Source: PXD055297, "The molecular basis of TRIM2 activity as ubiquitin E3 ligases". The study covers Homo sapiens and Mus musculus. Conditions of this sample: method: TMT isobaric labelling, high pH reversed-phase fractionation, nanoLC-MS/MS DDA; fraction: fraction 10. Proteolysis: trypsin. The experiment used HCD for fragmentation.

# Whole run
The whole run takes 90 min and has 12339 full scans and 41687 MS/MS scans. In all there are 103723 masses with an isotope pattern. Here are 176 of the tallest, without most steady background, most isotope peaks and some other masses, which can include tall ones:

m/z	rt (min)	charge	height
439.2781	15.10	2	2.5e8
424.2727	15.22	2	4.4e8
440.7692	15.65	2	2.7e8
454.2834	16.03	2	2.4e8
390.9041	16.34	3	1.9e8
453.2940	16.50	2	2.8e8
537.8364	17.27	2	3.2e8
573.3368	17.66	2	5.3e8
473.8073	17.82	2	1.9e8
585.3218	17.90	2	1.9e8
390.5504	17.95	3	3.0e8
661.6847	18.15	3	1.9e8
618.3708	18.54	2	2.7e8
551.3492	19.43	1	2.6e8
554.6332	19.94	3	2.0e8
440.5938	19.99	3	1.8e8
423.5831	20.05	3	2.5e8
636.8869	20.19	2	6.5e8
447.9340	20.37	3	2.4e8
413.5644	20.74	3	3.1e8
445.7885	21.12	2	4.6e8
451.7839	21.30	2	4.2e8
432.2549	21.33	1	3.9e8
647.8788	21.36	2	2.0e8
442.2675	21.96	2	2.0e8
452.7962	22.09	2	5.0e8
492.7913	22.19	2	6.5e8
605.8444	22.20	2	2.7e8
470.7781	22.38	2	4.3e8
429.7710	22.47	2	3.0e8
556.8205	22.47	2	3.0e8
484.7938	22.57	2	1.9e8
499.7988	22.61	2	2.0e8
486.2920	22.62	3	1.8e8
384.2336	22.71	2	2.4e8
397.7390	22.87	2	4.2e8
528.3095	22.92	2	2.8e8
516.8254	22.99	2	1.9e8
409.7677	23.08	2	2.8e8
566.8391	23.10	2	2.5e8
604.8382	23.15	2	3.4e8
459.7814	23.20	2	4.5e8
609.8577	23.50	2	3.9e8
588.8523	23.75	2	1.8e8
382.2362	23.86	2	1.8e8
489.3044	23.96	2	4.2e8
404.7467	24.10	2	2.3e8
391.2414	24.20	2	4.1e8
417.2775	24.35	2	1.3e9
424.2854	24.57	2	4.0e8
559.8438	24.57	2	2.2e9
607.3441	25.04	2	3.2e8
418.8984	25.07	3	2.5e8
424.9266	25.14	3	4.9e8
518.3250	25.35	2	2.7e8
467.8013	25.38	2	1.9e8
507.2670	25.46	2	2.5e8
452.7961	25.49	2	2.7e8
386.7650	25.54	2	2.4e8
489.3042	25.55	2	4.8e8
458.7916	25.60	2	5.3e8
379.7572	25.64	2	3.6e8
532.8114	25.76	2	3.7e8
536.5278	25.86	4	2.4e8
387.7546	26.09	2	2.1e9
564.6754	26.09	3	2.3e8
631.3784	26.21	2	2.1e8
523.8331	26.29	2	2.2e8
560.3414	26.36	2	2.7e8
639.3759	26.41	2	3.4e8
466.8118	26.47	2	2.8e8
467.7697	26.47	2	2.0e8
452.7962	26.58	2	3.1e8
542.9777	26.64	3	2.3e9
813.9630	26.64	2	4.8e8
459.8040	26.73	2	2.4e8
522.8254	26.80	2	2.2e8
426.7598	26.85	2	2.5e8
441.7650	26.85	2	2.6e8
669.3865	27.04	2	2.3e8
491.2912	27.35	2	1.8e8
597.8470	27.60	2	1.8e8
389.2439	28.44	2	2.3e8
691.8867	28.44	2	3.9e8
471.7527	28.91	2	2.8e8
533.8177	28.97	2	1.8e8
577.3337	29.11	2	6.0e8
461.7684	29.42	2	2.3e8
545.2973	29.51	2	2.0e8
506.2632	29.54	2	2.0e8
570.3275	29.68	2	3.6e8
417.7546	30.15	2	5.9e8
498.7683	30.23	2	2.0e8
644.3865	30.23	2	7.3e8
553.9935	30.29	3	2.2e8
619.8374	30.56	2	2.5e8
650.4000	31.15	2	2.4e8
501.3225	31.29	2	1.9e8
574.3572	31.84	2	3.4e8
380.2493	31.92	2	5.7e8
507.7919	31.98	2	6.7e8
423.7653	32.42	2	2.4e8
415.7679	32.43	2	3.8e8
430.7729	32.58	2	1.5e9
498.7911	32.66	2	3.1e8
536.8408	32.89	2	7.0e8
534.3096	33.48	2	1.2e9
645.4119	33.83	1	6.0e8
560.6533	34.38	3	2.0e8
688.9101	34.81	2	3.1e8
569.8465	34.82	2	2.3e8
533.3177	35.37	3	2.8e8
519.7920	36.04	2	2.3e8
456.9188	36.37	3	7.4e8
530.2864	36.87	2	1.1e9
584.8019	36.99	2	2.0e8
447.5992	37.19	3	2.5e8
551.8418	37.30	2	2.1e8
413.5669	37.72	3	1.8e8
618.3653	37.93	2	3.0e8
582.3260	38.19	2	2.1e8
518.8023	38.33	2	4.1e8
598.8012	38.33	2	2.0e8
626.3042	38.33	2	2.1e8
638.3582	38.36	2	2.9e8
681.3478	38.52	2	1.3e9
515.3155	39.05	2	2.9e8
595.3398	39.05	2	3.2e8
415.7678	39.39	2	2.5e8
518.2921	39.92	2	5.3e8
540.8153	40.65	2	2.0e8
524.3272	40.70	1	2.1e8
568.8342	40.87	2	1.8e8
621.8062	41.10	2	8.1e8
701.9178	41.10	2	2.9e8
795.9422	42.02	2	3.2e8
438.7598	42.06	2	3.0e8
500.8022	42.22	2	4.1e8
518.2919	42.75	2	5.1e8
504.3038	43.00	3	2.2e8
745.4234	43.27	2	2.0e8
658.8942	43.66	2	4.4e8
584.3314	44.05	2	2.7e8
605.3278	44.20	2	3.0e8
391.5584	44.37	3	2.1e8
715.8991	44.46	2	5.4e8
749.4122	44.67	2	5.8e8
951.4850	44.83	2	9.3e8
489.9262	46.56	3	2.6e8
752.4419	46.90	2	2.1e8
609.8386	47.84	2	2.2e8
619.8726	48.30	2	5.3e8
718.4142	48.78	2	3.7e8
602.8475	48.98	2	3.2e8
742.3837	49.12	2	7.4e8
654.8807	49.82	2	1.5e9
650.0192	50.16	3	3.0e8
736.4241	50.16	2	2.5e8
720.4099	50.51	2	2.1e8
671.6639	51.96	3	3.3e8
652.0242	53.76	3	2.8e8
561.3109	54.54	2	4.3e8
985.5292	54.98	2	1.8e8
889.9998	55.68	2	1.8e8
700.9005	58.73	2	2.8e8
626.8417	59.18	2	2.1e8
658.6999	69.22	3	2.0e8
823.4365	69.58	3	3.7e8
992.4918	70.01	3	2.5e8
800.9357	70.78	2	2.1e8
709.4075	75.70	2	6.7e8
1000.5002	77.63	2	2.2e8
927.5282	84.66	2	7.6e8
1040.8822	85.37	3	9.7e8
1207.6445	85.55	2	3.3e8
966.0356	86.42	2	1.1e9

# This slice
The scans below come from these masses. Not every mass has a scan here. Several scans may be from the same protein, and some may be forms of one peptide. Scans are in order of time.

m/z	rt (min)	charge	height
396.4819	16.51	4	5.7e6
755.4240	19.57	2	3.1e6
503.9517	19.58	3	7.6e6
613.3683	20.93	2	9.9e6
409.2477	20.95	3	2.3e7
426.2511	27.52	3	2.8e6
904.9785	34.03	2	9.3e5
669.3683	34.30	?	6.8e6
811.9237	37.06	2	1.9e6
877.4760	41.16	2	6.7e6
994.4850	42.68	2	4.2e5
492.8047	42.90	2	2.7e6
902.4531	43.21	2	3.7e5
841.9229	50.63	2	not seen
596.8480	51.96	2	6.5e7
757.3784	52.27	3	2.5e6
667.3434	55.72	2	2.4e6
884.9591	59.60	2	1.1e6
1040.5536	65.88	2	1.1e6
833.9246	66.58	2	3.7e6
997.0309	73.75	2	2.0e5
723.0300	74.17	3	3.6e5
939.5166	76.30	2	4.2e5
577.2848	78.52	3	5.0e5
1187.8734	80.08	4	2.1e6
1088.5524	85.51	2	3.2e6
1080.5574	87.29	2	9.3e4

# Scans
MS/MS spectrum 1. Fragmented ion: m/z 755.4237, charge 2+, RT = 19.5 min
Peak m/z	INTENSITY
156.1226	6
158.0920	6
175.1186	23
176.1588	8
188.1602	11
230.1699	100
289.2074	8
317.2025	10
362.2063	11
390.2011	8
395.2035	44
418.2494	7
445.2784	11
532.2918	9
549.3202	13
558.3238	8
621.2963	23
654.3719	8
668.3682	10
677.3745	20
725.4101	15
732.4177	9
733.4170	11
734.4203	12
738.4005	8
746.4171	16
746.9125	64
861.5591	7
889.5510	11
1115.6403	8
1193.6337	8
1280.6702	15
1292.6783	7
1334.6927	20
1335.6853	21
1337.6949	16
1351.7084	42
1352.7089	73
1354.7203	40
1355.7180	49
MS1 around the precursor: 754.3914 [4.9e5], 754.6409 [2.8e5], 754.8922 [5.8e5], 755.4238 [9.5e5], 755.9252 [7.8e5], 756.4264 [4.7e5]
Ranked matches: {"[TMT6plex]-STNK[TMT6plex]PEGYR": "high, 99%"}
Source protein: FAS-associated factor 2 (Faf2, Q3TDN2)
Peak assignments: 175.1186 -> y1, 395.2035 -> y3, 621.2963 -> y5, 317.2025 -> b1, 418.2494 -> b2, 532.2918 -> b3, 889.5510 -> b4, 445.2784 -> b4(2+), 1115.6403 -> b6, 558.3238 -> b6(2+), 668.3682 -> b8(2+), 158.0920 -> y1-NH3, 549.3202 -> b6-H2O(2+), 289.2074 -> a1, 861.5591 -> a4, 746.4171 -> parent-H2O(2+), 746.9125 -> parent-NH3(2+), 230.1699 -> cleaved tag

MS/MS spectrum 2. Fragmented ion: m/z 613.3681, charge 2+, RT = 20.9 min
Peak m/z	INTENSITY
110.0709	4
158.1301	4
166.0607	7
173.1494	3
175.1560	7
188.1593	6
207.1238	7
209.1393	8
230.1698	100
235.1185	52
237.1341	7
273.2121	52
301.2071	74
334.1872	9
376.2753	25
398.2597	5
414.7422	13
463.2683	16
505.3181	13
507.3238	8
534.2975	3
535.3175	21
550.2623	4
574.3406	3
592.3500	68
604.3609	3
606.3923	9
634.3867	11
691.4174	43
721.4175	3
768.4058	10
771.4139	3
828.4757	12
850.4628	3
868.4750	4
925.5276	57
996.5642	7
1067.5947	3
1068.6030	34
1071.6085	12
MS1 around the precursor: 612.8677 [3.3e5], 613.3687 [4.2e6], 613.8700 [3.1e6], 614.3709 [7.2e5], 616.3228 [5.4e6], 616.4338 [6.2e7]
Ranked matches: {"[TMT6plex]-APHVSEK[TMT6plex]": "high, 99%"}
Source protein: Protein kinase C-binding protein NELL1 (Nell1, Q2VWQ2)
Peak assignments: 376.2753 -> y1, 505.3181 -> y2, 592.3500 -> y3, 691.4174 -> y4, 828.4757 -> y5, 414.7422 -> y5(2+), 925.5276 -> y6, 463.2683 -> y6(2+), 301.2071 -> b1, 398.2597 -> b2, 535.3175 -> b3, 634.3867 -> b4, 721.4175 -> b5, 850.4628 -> b6, 574.3406 -> y3-H2O, 273.2121 -> a1, 507.3238 -> a3, 606.3923 -> a4, 604.3609 -> parent-H2O(2+), 207.1238 -> internal-PH-CO, 209.1393 -> internal-HV-CO, 235.1185 -> internal-PH, 237.1341 -> internal-HV, 334.1872 -> internal-PHV, 550.2623 -> internal-PHVSE, 110.0709 -> immonium H, 230.1698 -> cleaved tag

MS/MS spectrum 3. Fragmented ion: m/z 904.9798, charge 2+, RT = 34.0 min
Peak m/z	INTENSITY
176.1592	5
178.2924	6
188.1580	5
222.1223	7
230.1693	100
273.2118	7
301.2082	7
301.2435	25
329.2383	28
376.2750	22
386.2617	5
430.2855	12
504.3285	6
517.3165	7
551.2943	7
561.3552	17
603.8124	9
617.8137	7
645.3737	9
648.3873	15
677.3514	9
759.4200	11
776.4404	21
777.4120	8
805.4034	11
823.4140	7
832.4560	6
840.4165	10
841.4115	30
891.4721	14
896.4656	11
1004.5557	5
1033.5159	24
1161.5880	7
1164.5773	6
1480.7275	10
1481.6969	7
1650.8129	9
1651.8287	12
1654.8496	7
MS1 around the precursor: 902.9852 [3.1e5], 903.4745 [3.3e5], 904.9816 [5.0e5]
Ranked matches: {"[TMT6plex]-VTSQC[Carbamidomethyl]LDQSGQK[TMT6plex]": "high, 99%"}
Source protein: Protein kinase C-binding protein NELL1 (Nell1, Q2VWQ2)
Peak assignments: 376.2750 -> y1, 504.3285 -> y2, 561.3552 -> y3, 648.3873 -> y4, 776.4404 -> y5, 891.4721 -> y6, 1004.5557 -> y7, 1164.5773 -> y8, 1480.7275 -> y11, 329.2383 -> b1, 430.2855 -> b2, 517.3165 -> b3, 645.3737 -> b4, 805.4034 -> b5, 1033.5159 -> b7, 759.4200 -> y5-NH3, 301.2435 -> a1, 777.4120 -> a5, 896.4656 -> parent-NH3(2+), 230.1693 -> cleaved tag

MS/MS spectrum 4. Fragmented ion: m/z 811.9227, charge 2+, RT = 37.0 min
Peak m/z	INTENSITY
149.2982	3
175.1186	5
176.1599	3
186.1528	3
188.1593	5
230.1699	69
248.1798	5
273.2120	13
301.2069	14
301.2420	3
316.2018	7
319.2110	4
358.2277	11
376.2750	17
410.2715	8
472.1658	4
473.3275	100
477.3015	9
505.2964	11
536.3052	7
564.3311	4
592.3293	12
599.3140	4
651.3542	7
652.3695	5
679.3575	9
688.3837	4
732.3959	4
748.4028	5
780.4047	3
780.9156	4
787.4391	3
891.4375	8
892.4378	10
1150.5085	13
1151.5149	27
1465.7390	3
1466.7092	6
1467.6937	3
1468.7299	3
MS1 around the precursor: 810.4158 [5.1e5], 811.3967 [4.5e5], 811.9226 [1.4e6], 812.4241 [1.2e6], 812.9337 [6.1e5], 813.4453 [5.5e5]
Ranked matches: {"[TMT6plex]-AGFSSPDGSDPK[TMT6plex]": "high, 99%"}
Source protein: WD repeat-containing protein 48 (Wdr48, Q8BH57)
Peak assignments: 376.2750 -> y1, 473.3275 -> y2, 301.2069 -> b1, 358.2277 -> b2, 505.2964 -> b3, 592.3293 -> b4, 679.3575 -> b5, 891.4375 -> b7, 1150.5085 -> b10, 273.2120 -> a1, 477.3015 -> a3, 564.3311 -> a4, 472.1658 -> internal-PDGSD, 230.1699 -> cleaved tag

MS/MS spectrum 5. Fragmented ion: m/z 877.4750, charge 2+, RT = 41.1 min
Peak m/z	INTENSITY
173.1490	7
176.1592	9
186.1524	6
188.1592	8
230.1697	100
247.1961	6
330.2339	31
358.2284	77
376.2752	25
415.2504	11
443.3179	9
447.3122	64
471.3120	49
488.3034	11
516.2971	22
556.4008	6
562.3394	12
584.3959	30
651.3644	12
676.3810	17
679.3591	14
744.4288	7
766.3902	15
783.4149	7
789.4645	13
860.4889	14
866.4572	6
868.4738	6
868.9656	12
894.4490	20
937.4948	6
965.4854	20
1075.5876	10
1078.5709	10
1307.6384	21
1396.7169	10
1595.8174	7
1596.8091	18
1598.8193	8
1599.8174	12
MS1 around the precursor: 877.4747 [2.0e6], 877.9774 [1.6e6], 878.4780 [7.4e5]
Ranked matches: {"[TMT6plex]-QGTYSQALNDAK[TMT6plex]": "high, 99%"}
Source protein: FAS-associated factor 2 (Faf2, Q3TDN2)
Peak assignments: 376.2752 -> y1, 447.3122 -> y2, 562.3394 -> y3, 676.3810 -> y4, 789.4645 -> y5, 1075.5876 -> y8, 1396.7169 -> y11, 358.2284 -> b1, 415.2504 -> b2, 516.2971 -> b3, 679.3591 -> b4, 766.3902 -> b5, 894.4490 -> b6, 965.4854 -> b7, 1078.5709 -> b8, 1307.6384 -> b10, 330.2339 -> a1, 488.3034 -> a3, 651.3644 -> a4, 866.4572 -> a6, 937.4948 -> a7, 868.4738 -> parent-H2O(2+), 868.9656 -> parent-NH3(2+), 230.1697 -> cleaved tag

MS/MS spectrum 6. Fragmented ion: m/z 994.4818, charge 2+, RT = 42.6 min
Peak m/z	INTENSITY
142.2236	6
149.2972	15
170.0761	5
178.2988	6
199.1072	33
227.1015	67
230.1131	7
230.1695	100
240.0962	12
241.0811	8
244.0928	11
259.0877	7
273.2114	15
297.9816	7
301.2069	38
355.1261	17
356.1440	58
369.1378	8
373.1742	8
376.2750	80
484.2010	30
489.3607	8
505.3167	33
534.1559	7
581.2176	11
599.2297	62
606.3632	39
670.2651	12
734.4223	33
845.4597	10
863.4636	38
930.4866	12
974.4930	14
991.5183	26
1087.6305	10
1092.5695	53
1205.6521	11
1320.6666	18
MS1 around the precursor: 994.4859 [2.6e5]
Ranked matches: {"[Acetyl]-AAPEEQDLTQEQTEK[TMT6plex]": "high, 99%"}
Source protein: FAS-associated factor 2 (Faf2, Q3TDN2)
Peak assignments: 376.2750 -> y1, 505.3167 -> y2, 606.3632 -> y3, 734.4223 -> y4, 863.4636 -> y5, 991.5183 -> y6, 1092.5695 -> y7, 1205.6521 -> y8, 845.4597 -> y5-H2O, 974.4930 -> y6-NH3, 356.1440 -> internal-PEE, 484.2010 -> internal-PEEQ, 599.2297 -> internal-PEEQD, 230.1695 -> cleaved tag

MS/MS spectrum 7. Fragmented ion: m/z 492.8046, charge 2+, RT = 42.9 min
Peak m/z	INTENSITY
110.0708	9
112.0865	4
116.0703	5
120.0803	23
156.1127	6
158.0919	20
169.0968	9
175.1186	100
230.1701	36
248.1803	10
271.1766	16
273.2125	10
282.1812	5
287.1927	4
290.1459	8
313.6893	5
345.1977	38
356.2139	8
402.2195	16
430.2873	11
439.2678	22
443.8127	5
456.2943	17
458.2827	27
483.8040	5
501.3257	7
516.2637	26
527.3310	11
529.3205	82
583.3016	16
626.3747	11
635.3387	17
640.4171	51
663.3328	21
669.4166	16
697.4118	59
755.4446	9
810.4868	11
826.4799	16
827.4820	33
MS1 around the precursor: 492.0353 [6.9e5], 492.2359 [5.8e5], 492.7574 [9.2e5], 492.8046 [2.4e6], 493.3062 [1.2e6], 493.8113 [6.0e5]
Ranked matches: {"[TMT6plex]-DLAPALR": "high, 99%"}
Source protein: Phospholipid-transporting ATPase (Atp9a, Q6DI68)
Peak assignments: 175.1186 -> y1, 456.2943 -> y4, 527.3310 -> y5, 640.4171 -> y6, 345.1977 -> b1, 458.2827 -> b2, 529.3205 -> b3, 626.3747 -> b4, 697.4118 -> b5, 810.4868 -> b6, 158.0919 -> y1-NH3, 271.1766 -> y2-NH3, 439.2678 -> y4-NH3, 430.2873 -> a2, 501.3257 -> a3, 669.4166 -> a5, 483.8040 -> parent-H2O(2+), 169.0968 -> internal-AP, 282.1812 -> internal-LAP, 112.0865 -> immonium R-NH3, 230.1701 -> cleaved tag

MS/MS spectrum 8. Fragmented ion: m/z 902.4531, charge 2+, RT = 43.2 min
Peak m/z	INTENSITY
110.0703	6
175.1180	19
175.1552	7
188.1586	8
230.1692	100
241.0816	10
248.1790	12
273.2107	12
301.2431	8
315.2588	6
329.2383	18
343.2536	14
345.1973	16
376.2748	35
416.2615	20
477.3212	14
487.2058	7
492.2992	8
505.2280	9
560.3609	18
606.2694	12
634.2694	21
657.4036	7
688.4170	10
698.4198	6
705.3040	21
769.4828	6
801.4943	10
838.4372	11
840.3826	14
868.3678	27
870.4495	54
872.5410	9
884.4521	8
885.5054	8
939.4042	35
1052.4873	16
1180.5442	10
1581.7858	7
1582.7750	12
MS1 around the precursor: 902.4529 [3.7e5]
Ranked matches: {"[TMT6plex]-DC[Carbamidomethyl]EAYALQM[Oxidation]TK[TMT6plex]": "high, 99%"}
Source protein: Exosome RNA helicase MTR4 (Mtrex, Q9CZU3)
Peak assignments: 376.2748 -> y1, 477.3212 -> y2, 345.1973 -> b1, 505.2280 -> b2, 634.2694 -> b3, 705.3040 -> b4, 868.3678 -> b5, 939.4042 -> b6, 1052.4873 -> b7, 1180.5442 -> b8, 560.3609 -> y3-CH4SO, 688.4170 -> y4-CH4SO, 872.5410 -> y6-CH4SO, 606.2694 -> a3, 870.4495 -> parent-CH4SO(2+), 230.1692 -> cleaved tag

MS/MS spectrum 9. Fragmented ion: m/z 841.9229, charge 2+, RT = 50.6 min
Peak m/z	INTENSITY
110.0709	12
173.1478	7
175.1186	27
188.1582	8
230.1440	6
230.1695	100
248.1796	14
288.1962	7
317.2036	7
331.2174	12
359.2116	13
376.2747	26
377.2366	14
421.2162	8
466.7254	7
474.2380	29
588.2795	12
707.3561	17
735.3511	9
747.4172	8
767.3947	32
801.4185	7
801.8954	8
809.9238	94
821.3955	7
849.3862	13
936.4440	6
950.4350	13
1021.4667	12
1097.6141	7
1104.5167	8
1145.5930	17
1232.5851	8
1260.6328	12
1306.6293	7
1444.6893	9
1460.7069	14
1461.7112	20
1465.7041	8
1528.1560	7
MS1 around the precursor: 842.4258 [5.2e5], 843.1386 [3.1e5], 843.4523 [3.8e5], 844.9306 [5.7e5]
Ranked matches: {"[TMT6plex]-EDNFNTAM[Oxidation]QVLR": "high, 99%"}
Source protein: Exosome RNA helicase MTR4 (Mtrex, Q9CZU3)
Peak assignments: 175.1186 -> y1, 359.2116 -> b1, 474.2380 -> b2, 588.2795 -> b3, 735.3511 -> b4, 849.3862 -> b5, 950.4350 -> b6, 1021.4667 -> b7, 1260.6328 -> y11-CH4SO, 1306.6293 -> y11-H2O, 1104.5167 -> b8-CH4SO, 331.2174 -> a1, 707.3561 -> a4, 821.3955 -> a5, 809.9238 -> parent-CH4SO(2+), 230.1695 -> cleaved tag

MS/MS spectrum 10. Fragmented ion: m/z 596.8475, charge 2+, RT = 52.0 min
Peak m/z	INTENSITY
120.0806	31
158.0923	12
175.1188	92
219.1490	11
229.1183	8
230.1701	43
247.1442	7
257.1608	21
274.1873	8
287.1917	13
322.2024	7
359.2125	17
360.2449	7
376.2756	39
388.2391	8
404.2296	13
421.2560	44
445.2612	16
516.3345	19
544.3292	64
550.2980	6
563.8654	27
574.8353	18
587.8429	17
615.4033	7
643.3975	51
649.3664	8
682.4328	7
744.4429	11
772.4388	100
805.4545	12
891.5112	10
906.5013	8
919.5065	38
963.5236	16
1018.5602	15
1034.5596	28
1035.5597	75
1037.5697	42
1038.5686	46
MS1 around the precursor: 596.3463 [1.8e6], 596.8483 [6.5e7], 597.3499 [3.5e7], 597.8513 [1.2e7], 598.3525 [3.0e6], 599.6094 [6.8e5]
Ranked matches: {"[TMT6plex]-GTGVVEFVR": "high, 99%"}
Source protein: Serine/arginine-rich splicing factor 1 (Srsf1, Q6PDM2)
Peak assignments: 175.1188 -> y1, 274.1873 -> y2, 421.2560 -> y3, 550.2980 -> y4, 649.3664 -> y5, 805.4545 -> y7, 906.5013 -> y8, 287.1917 -> b1, 388.2391 -> b2, 445.2612 -> b3, 544.3292 -> b4, 643.3975 -> b5, 772.4388 -> b6, 919.5065 -> b7, 158.0923 -> y1-NH3, 257.1608 -> y2-NH3, 404.2296 -> y3-NH3, 360.2449 -> a2, 516.3345 -> a4, 615.4033 -> a5, 744.4429 -> a6, 891.5112 -> a7, 587.8429 -> parent-H2O(2+), 219.1490 -> internal-FV-CO, 229.1183 -> internal-VE, 247.1442 -> internal-FV, 120.0806 -> immonium F, 230.1701 -> cleaved tag

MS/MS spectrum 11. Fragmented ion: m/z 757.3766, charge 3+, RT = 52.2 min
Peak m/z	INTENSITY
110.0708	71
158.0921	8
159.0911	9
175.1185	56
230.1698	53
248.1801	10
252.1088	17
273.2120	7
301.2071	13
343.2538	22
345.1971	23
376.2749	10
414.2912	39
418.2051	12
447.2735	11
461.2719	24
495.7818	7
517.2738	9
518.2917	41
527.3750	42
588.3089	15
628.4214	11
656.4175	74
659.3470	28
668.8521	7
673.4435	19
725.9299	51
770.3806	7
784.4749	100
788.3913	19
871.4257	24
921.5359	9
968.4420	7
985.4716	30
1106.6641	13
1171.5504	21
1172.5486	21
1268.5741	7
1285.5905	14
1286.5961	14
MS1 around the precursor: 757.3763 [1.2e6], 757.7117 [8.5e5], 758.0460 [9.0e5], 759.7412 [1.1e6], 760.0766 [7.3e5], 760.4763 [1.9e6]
Ranked matches: {"[TMT6plex]-LALEQHNWNM[Oxidation]EAAVQDR": "high, 99%"}
Source protein: FAS-associated factor 2 (Faf2, Q3TDN2)
Peak assignments: 175.1185 -> y1, 418.2051 -> y3, 517.2738 -> y4, 588.3089 -> y5, 659.3470 -> y6, 788.3913 -> y7, 343.2538 -> b1, 414.2912 -> b2, 527.3750 -> b3, 656.4175 -> b4, 784.4749 -> b5, 921.5359 -> b6, 461.2719 -> b6(2+), 518.2917 -> b7(2+), 158.0921 -> y1-NH3, 770.3806 -> y7-H2O, 871.4257 -> y8-CH4SO, 985.4716 -> y9-CH4SO, 1171.5504 -> y10-CH4SO, 1285.5905 -> y11-CH4SO, 628.4214 -> a4, 252.1088 -> internal-HN, 110.0708 -> immonium H, 159.0911 -> immonium W, 230.1698 -> cleaved tag, 1172.5486 -> y10-CH4SO+i, 1286.5961 -> y11-CH4SO+i

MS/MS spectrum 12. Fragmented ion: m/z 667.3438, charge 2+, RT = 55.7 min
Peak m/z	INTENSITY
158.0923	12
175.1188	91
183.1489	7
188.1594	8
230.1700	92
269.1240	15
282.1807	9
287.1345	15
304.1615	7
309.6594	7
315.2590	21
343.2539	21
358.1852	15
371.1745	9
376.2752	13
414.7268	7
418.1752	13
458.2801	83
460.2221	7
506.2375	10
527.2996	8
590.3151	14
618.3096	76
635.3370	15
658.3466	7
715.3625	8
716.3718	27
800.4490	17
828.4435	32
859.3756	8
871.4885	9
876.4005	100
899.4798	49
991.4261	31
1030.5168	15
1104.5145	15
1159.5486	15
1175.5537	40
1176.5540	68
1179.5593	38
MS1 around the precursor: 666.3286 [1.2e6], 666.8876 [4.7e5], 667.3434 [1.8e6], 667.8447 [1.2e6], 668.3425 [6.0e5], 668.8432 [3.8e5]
Ranked matches: {"[TMT6plex]-LDC[Carbamidomethyl]PLAMER": "high, 99%"}
Source protein: Vacuolar protein sorting-associated protein 28 homolog (Vps28, Q9D1C8)
Peak assignments: 175.1188 -> y1, 304.1615 -> y2, 506.2375 -> y4, 716.3718 -> y6, 876.4005 -> y7, 991.4261 -> y8, 343.2539 -> b1, 458.2801 -> b2, 618.3096 -> b3, 715.3625 -> b4, 828.4435 -> b5, 899.4798 -> b6, 1030.5168 -> b7, 1159.5486 -> b8, 158.0923 -> y1-NH3, 287.1345 -> y2-NH3, 418.1752 -> y3-NH3, 859.3756 -> y7-NH3, 315.2590 -> a1, 590.3151 -> a3, 800.4490 -> a5, 871.4885 -> a6, 282.1807 -> internal-PLA, 371.1745 -> internal-C[Carbamidomethyl]PL, 230.1700 -> cleaved tag

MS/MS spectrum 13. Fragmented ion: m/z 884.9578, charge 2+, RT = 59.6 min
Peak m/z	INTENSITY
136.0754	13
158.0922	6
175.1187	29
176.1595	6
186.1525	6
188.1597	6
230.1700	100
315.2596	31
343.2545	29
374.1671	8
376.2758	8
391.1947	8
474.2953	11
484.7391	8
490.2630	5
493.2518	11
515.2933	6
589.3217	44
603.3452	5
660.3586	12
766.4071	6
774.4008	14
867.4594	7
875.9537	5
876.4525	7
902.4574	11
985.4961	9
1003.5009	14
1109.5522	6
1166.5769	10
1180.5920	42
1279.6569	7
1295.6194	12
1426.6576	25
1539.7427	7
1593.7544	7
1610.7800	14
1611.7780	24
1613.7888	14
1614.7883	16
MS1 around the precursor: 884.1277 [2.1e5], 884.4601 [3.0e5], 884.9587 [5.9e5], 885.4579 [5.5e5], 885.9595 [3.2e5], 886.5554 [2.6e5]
Ranked matches: {"[TMT6plex]-IMDANQTYLVSER": "high, 99%"}
Source protein: FAS-associated factor 2 (Faf2, Q3TDN2)
Peak assignments: 175.1187 -> y1, 391.1947 -> y3, 490.2630 -> y4, 603.3452 -> y5, 766.4071 -> y6, 867.4594 -> y7, 1109.5522 -> y9, 1180.5920 -> y10, 1295.6194 -> y11, 1426.6576 -> y12, 343.2545 -> b1, 474.2953 -> b2, 589.3217 -> b3, 660.3586 -> b4, 774.4008 -> b5, 902.4574 -> b6, 1003.5009 -> b7, 1166.5769 -> b8, 1279.6569 -> b9, 158.0922 -> y1-NH3, 374.1671 -> y3-NH3, 985.4961 -> b7-H2O, 315.2596 -> a1, 875.9537 -> parent-H2O(2+), 876.4525 -> parent-NH3(2+), 136.0754 -> immonium Y, 230.1700 -> cleaved tag

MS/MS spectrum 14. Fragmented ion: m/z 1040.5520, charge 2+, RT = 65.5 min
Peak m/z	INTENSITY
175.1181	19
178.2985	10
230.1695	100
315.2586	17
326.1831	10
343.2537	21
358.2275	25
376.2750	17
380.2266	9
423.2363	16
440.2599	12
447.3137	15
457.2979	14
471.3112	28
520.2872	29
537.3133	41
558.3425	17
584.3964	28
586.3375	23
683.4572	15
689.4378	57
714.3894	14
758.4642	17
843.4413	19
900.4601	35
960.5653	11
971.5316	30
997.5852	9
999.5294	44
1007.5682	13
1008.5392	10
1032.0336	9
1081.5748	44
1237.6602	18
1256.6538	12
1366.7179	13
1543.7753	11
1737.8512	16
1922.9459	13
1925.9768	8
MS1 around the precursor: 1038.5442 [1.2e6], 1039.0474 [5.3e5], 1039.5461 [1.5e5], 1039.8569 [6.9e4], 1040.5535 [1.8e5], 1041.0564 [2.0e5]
Ranked matches: {"[TMT6plex]-LNEQEGVPSVFNPPPAR": "high, 99%"}
Source protein: FAS-associated factor 2 (Faf2, Q3TDN2)
Peak assignments: 175.1181 -> y1, 440.2599 -> y4, 537.3133 -> y5, 1081.5748 -> y10, 1237.6602 -> y12, 1366.7179 -> y13, 1737.8512 -> y16, 343.2537 -> b1, 457.2979 -> b2, 586.3375 -> b3, 714.3894 -> b4, 843.4413 -> b5, 900.4601 -> b6, 999.5294 -> b7, 326.1831 -> y3-NH3, 423.2363 -> y4-NH3, 520.2872 -> y5-NH3, 315.2586 -> a1, 558.3425 -> a3, 971.5316 -> a7, 1032.0336 -> parent-NH3(2+), 230.1695 -> cleaved tag

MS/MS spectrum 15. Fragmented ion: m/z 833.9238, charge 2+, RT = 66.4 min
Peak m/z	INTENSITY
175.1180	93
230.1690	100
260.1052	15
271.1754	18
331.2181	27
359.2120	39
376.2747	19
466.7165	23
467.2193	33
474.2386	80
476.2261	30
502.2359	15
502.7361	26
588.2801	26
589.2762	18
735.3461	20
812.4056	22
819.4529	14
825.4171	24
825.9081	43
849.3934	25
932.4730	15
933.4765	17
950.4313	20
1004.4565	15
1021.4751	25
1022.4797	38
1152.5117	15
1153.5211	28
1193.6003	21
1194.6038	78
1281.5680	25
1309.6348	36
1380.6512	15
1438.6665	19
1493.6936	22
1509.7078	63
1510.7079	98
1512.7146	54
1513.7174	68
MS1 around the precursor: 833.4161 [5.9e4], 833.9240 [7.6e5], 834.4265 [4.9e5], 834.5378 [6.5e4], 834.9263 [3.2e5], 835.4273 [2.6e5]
Against scan 9, the neutral mass is about 16.00 Da lighter. The peaks in common include that scan's b1, b2, b3, b4, b5, b6, b7 and y1.
Ranked matches: {"[TMT6plex]-EDNFNTAMQVLR": "high, 99%"}
Source protein: Exosome RNA helicase MTR4 (Mtrex, Q9CZU3)
Peak assignments: 175.1180 -> y1, 1193.6003 -> y10, 359.2120 -> b1, 474.2386 -> b2, 588.2801 -> b3, 735.3461 -> b4, 849.3934 -> b5, 950.4313 -> b6, 1021.4751 -> b7, 1152.5117 -> b8, 271.1754 -> y2-NH3, 1004.4565 -> b7-NH3, 331.2181 -> a1, 825.4171 -> parent-NH3(2+), 230.1690 -> cleaved tag

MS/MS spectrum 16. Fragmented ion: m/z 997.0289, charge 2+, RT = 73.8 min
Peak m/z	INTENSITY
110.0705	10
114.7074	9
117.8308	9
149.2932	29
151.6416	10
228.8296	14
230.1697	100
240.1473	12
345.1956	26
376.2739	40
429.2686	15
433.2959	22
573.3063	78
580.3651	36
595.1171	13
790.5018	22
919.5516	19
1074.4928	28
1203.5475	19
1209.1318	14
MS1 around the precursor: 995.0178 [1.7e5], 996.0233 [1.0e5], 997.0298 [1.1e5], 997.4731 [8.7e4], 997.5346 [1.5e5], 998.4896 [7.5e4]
Ranked matches: {"[TMT6plex]-DLDVEGTDEPIFGK[TMT6plex]": "high, 99%"}
Source protein: Exosome RNA helicase MTR4 (Mtrex, Q9CZU3)
Peak assignments: 376.2739 -> y1, 433.2959 -> y2, 580.3651 -> y3, 790.5018 -> y5, 919.5516 -> y6, 345.1956 -> b1, 573.3063 -> b3, 1203.5475 -> b9, 230.1697 -> cleaved tag

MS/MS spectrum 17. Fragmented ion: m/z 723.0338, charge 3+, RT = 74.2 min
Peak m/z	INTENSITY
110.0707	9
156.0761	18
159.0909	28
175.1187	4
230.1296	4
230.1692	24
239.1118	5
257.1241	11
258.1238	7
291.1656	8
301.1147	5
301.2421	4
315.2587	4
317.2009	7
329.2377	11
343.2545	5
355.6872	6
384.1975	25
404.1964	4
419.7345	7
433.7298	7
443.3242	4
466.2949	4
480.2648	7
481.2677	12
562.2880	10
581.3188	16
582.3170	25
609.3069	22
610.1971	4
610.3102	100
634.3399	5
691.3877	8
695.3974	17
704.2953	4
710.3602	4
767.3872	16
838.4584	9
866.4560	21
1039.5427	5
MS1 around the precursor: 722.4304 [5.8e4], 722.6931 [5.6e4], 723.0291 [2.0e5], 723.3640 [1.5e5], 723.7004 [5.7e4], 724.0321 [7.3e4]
Ranked matches: {"[TMT6plex]-VHDEGVWALQVNDAFTH": "fairly high, 90%"}
Source protein: WD repeat-containing protein 48 (Wdr48, Q8BH57)
Peak assignments: 156.0761 -> y1, 257.1241 -> y2, 404.1964 -> y3, 704.2953 -> y6, 329.2377 -> b1, 466.2949 -> b2, 581.3188 -> b3, 291.1656 -> b3(2+), 710.3602 -> b4, 355.6872 -> b4(2+), 767.3872 -> b5, 384.1975 -> b5(2+), 866.4560 -> b6, 433.7298 -> b6(2+), 562.2880 -> b8(2+), 239.1118 -> y2-H2O, 301.2421 -> a1, 838.4584 -> a6, 230.1296 -> internal-WA-CO, 258.1238 -> internal-WA, 301.1147 -> internal-NDA, 110.0707 -> immonium H, 159.0909 -> immonium W, 230.1692 -> cleaved tag

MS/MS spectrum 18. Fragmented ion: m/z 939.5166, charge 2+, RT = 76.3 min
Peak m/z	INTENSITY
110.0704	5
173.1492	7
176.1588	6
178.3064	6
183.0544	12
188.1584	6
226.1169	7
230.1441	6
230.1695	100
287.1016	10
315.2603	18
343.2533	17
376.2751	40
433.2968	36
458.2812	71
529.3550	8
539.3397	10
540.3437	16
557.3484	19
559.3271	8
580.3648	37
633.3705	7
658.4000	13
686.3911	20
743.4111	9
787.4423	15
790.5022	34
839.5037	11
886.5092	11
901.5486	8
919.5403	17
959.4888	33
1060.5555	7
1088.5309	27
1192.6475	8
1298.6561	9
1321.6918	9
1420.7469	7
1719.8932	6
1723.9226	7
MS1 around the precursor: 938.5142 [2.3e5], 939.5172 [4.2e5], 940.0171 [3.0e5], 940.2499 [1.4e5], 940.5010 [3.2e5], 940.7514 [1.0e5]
Compared with scan 16, this peptide measures about 115.02 Da lighter. The peaks in common include that scan's y1, y2, y3, y5 and y6. Moved by the same mass: scan 16's b3 to 458.2812 (b2 here), b9 to 1088.5309 (b8 here).
Ranked matches: {"[TMT6plex]-LDVEGTDEPIFGK[TMT6plex]": "high, 99%"}
Source protein: Exosome RNA helicase MTR4 (Mtrex, Q9CZU3)
Peak assignments: 376.2751 -> y1, 433.2968 -> y2, 580.3648 -> y3, 790.5022 -> y5, 919.5403 -> y6, 1192.6475 -> y9, 1321.6918 -> y10, 1420.7469 -> y11, 343.2533 -> b1, 458.2812 -> b2, 557.3484 -> b3, 686.3911 -> b4, 743.4111 -> b5, 959.4888 -> b7, 1088.5309 -> b8, 1298.6561 -> b10, 539.3397 -> b3-H2O, 315.2603 -> a1, 529.3550 -> a3, 658.4000 -> a4, 230.1695 -> cleaved tag

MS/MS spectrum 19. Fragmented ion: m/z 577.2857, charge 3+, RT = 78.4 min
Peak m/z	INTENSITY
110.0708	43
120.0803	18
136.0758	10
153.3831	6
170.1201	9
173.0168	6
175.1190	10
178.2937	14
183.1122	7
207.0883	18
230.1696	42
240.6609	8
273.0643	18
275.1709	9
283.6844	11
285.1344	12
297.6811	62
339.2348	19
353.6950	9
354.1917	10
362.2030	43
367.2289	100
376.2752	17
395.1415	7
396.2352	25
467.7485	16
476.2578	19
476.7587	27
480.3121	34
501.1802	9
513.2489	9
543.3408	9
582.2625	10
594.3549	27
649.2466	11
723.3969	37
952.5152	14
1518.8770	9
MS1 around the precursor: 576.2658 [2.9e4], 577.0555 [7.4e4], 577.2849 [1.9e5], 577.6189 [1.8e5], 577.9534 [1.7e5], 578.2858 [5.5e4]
Ranked matches: none found

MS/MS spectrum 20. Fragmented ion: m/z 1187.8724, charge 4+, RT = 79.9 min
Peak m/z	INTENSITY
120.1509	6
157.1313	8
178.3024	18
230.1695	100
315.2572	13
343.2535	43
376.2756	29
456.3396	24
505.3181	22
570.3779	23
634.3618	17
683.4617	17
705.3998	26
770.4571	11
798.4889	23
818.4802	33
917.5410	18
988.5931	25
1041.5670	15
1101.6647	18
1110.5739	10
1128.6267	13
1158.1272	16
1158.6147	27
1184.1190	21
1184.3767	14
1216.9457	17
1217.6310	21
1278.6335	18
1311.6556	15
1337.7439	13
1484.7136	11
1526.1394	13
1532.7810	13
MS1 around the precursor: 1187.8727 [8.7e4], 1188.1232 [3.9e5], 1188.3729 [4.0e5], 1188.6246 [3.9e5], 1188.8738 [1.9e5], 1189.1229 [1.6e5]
Ranked matches: {"[TMT6plex]-IINLDNESQTTSSSNNEK[TMT6plex]PEQEK[TMT6plex]EEDIAVLAEEK[TMT6plex]": "fairly high, 90%"}
Source protein: WD repeat-containing protein 48 (Wdr48, Q8BH57)
Peak assignments: 376.2756 -> y1, 505.3181 -> y2, 634.3618 -> y3, 705.3998 -> y4, 818.4802 -> y5, 917.5410 -> y6, 988.5931 -> y7, 1101.6647 -> y8, 1158.1272 -> y16(2+), 343.2535 -> b1, 456.3396 -> b2, 570.3779 -> b3, 683.4617 -> b4, 798.4889 -> b5, 1041.5670 -> b7, 1128.6267 -> b8, 1217.6310 -> b18(2+), 315.2572 -> a1, 230.1695 -> cleaved tag

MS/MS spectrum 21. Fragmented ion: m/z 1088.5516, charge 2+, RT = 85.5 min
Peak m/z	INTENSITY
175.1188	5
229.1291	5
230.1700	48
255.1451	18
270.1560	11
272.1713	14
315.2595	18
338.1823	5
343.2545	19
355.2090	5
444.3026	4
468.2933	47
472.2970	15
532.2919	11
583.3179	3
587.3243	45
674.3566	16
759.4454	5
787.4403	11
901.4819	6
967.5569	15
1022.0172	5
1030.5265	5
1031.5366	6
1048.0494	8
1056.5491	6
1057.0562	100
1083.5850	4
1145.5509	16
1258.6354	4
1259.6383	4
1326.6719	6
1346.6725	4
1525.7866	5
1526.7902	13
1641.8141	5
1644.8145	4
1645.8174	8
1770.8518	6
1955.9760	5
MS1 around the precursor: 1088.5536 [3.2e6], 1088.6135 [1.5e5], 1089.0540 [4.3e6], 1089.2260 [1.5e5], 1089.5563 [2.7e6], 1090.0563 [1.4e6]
Ranked matches: {"[TMT6plex]-IEDSINEDLSLADLM[Oxidation]PR": "high, 99%"}
Source protein: Exosome RNA helicase MTR4 (Mtrex, Q9CZU3)
Peak assignments: 175.1188 -> y1, 272.1713 -> y2, 532.2919 -> y4, 343.2545 -> b1, 472.2970 -> b2, 587.3243 -> b3, 674.3566 -> b4, 787.4403 -> b5, 901.4819 -> b6, 1030.5265 -> b7, 1145.5509 -> b8, 1258.6354 -> b9, 1644.8145 -> b13, 255.1451 -> y2-NH3, 355.2090 -> y3-CH4SO, 468.2933 -> y4-CH4SO, 583.3179 -> y5-CH4SO, 967.5569 -> y9-CH4SO, 1525.7866 -> y14-CH4SO, 315.2595 -> a1, 444.3026 -> a2, 759.4454 -> a5, 1056.5491 -> parent-CH4SO(2+), 230.1700 -> cleaved tag, 1031.5366 -> b7+i, 1259.6383 -> b9+i

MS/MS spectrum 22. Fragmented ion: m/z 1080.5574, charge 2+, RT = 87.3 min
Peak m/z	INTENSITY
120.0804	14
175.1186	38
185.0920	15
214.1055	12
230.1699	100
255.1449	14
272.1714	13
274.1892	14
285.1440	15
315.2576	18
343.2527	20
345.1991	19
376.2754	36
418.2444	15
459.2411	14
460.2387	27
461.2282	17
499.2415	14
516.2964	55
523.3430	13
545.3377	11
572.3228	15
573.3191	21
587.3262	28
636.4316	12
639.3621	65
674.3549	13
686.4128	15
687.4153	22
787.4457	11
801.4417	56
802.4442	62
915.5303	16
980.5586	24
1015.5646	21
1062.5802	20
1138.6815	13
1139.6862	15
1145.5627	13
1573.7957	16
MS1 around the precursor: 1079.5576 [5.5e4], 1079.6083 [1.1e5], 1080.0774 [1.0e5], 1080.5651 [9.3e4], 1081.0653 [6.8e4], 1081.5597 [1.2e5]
Compared with scan 21, the neutral mass is about 15.99 Da lighter. The peaks in common include scan 21's b1, b3, b4, b5, b8, y1 and y2. Shifted by that mass: scan 21's y4 to 516.2964.
Ranked matches: {"[TMT6plex]-IEDSINEDLSLADLMPR": "high, 99%"}
Source protein: Exosome RNA helicase MTR4 (Mtrex, Q9CZU3)
Peak assignments: 175.1186 -> y1, 272.1714 -> y2, 516.2964 -> y4, 1015.5646 -> y9, 1573.7957 -> y14, 343.2527 -> b1, 587.3262 -> b3, 674.3549 -> b4, 787.4457 -> b5, 1145.5627 -> b8, 255.1449 -> y2-NH3, 315.2576 -> a1, 230.1699 -> cleaved tag

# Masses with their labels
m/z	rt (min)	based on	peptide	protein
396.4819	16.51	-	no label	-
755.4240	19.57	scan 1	[TMT6plex]-STNK[TMT6plex]PEGYR	Faf2
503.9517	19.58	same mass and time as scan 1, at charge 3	[TMT6plex]-STNK[TMT6plex]PEGYR	Faf2
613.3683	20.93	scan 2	[TMT6plex]-APHVSEK[TMT6plex]	Nell1
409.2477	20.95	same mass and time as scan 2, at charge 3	[TMT6plex]-APHVSEK[TMT6plex]	Nell1
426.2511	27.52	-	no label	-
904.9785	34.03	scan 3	[TMT6plex]-VTSQC[Carbamidomethyl]LDQSGQK[TMT6plex]	Nell1
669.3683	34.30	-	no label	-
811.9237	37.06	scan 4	[TMT6plex]-AGFSSPDGSDPK[TMT6plex]	Wdr48
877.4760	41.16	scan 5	[TMT6plex]-QGTYSQALNDAK[TMT6plex]	Faf2
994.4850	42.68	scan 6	[Acetyl]-AAPEEQDLTQEQTEK[TMT6plex]	Faf2
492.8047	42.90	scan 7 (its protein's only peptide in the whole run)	[TMT6plex]-DLAPALR	Atp9a (rests on one peptide)
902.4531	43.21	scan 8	[TMT6plex]-DC[Carbamidomethyl]EAYALQM[Oxidation]TK[TMT6plex]	Mtrex
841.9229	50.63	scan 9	[TMT6plex]-EDNFNTAM[Oxidation]QVLR	Mtrex
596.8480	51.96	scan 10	[TMT6plex]-GTGVVEFVR	Srsf1
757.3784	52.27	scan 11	[TMT6plex]-LALEQHNWNM[Oxidation]EAAVQDR	Faf2
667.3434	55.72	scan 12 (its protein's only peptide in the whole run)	[TMT6plex]-LDC[Carbamidomethyl]PLAMER	Vps28 (rests on one peptide)
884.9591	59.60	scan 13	[TMT6plex]-IMDANQTYLVSER	Faf2
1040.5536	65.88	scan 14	[TMT6plex]-LNEQEGVPSVFNPPPAR	Faf2
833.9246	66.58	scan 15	[TMT6plex]-EDNFNTAMQVLR	Mtrex
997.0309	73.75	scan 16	[TMT6plex]-DLDVEGTDEPIFGK[TMT6plex]	Mtrex
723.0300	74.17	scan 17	[TMT6plex]-VHDEGVWALQVNDAFTH	Wdr48
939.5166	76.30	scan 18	[TMT6plex]-LDVEGTDEPIFGK[TMT6plex]	Mtrex
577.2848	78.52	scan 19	no label	-
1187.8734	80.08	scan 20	[TMT6plex]-IINLDNESQTTSSSNNEK[TMT6plex]PEQEK[TMT6plex]EEDIAVLAEEK[TMT6plex]	Wdr48
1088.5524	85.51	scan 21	[TMT6plex]-IEDSINEDLSLADLM[Oxidation]PR	Mtrex
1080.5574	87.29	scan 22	[TMT6plex]-IEDSINEDLSLADLMPR	Mtrex

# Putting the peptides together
- Scans 1, 5, 6, 11, 13 and 14: 6 peptides of FAS-associated factor 2 (Faf2, Q3TDN2). These scans cover residues 2-16, 34-67, 156-167, 212-220 and 265-277 of its 445 residues.
- Scans 2 and 3: 2 peptides of Protein kinase C-binding protein NELL1 (Nell1, Q2VWQ2). These scans cover residues 70-76 and 690-701 of its 810 residues.
- Scans 4, 17 and 20: 3 peptides of WD repeat-containing protein 48 (Wdr48, Q8BH57). These scans cover residues 250-266, 448-459 and 604-637 of its 676 residues.
- Scans 8, 9, 15, 16, 18, 21 and 22: 5 peptides of Exosome RNA helicase MTR4 (Mtrex, Q9CZU3). These scans cover residues 63-76, 80-96, 338-349 and 396-406 of its 1040 residues.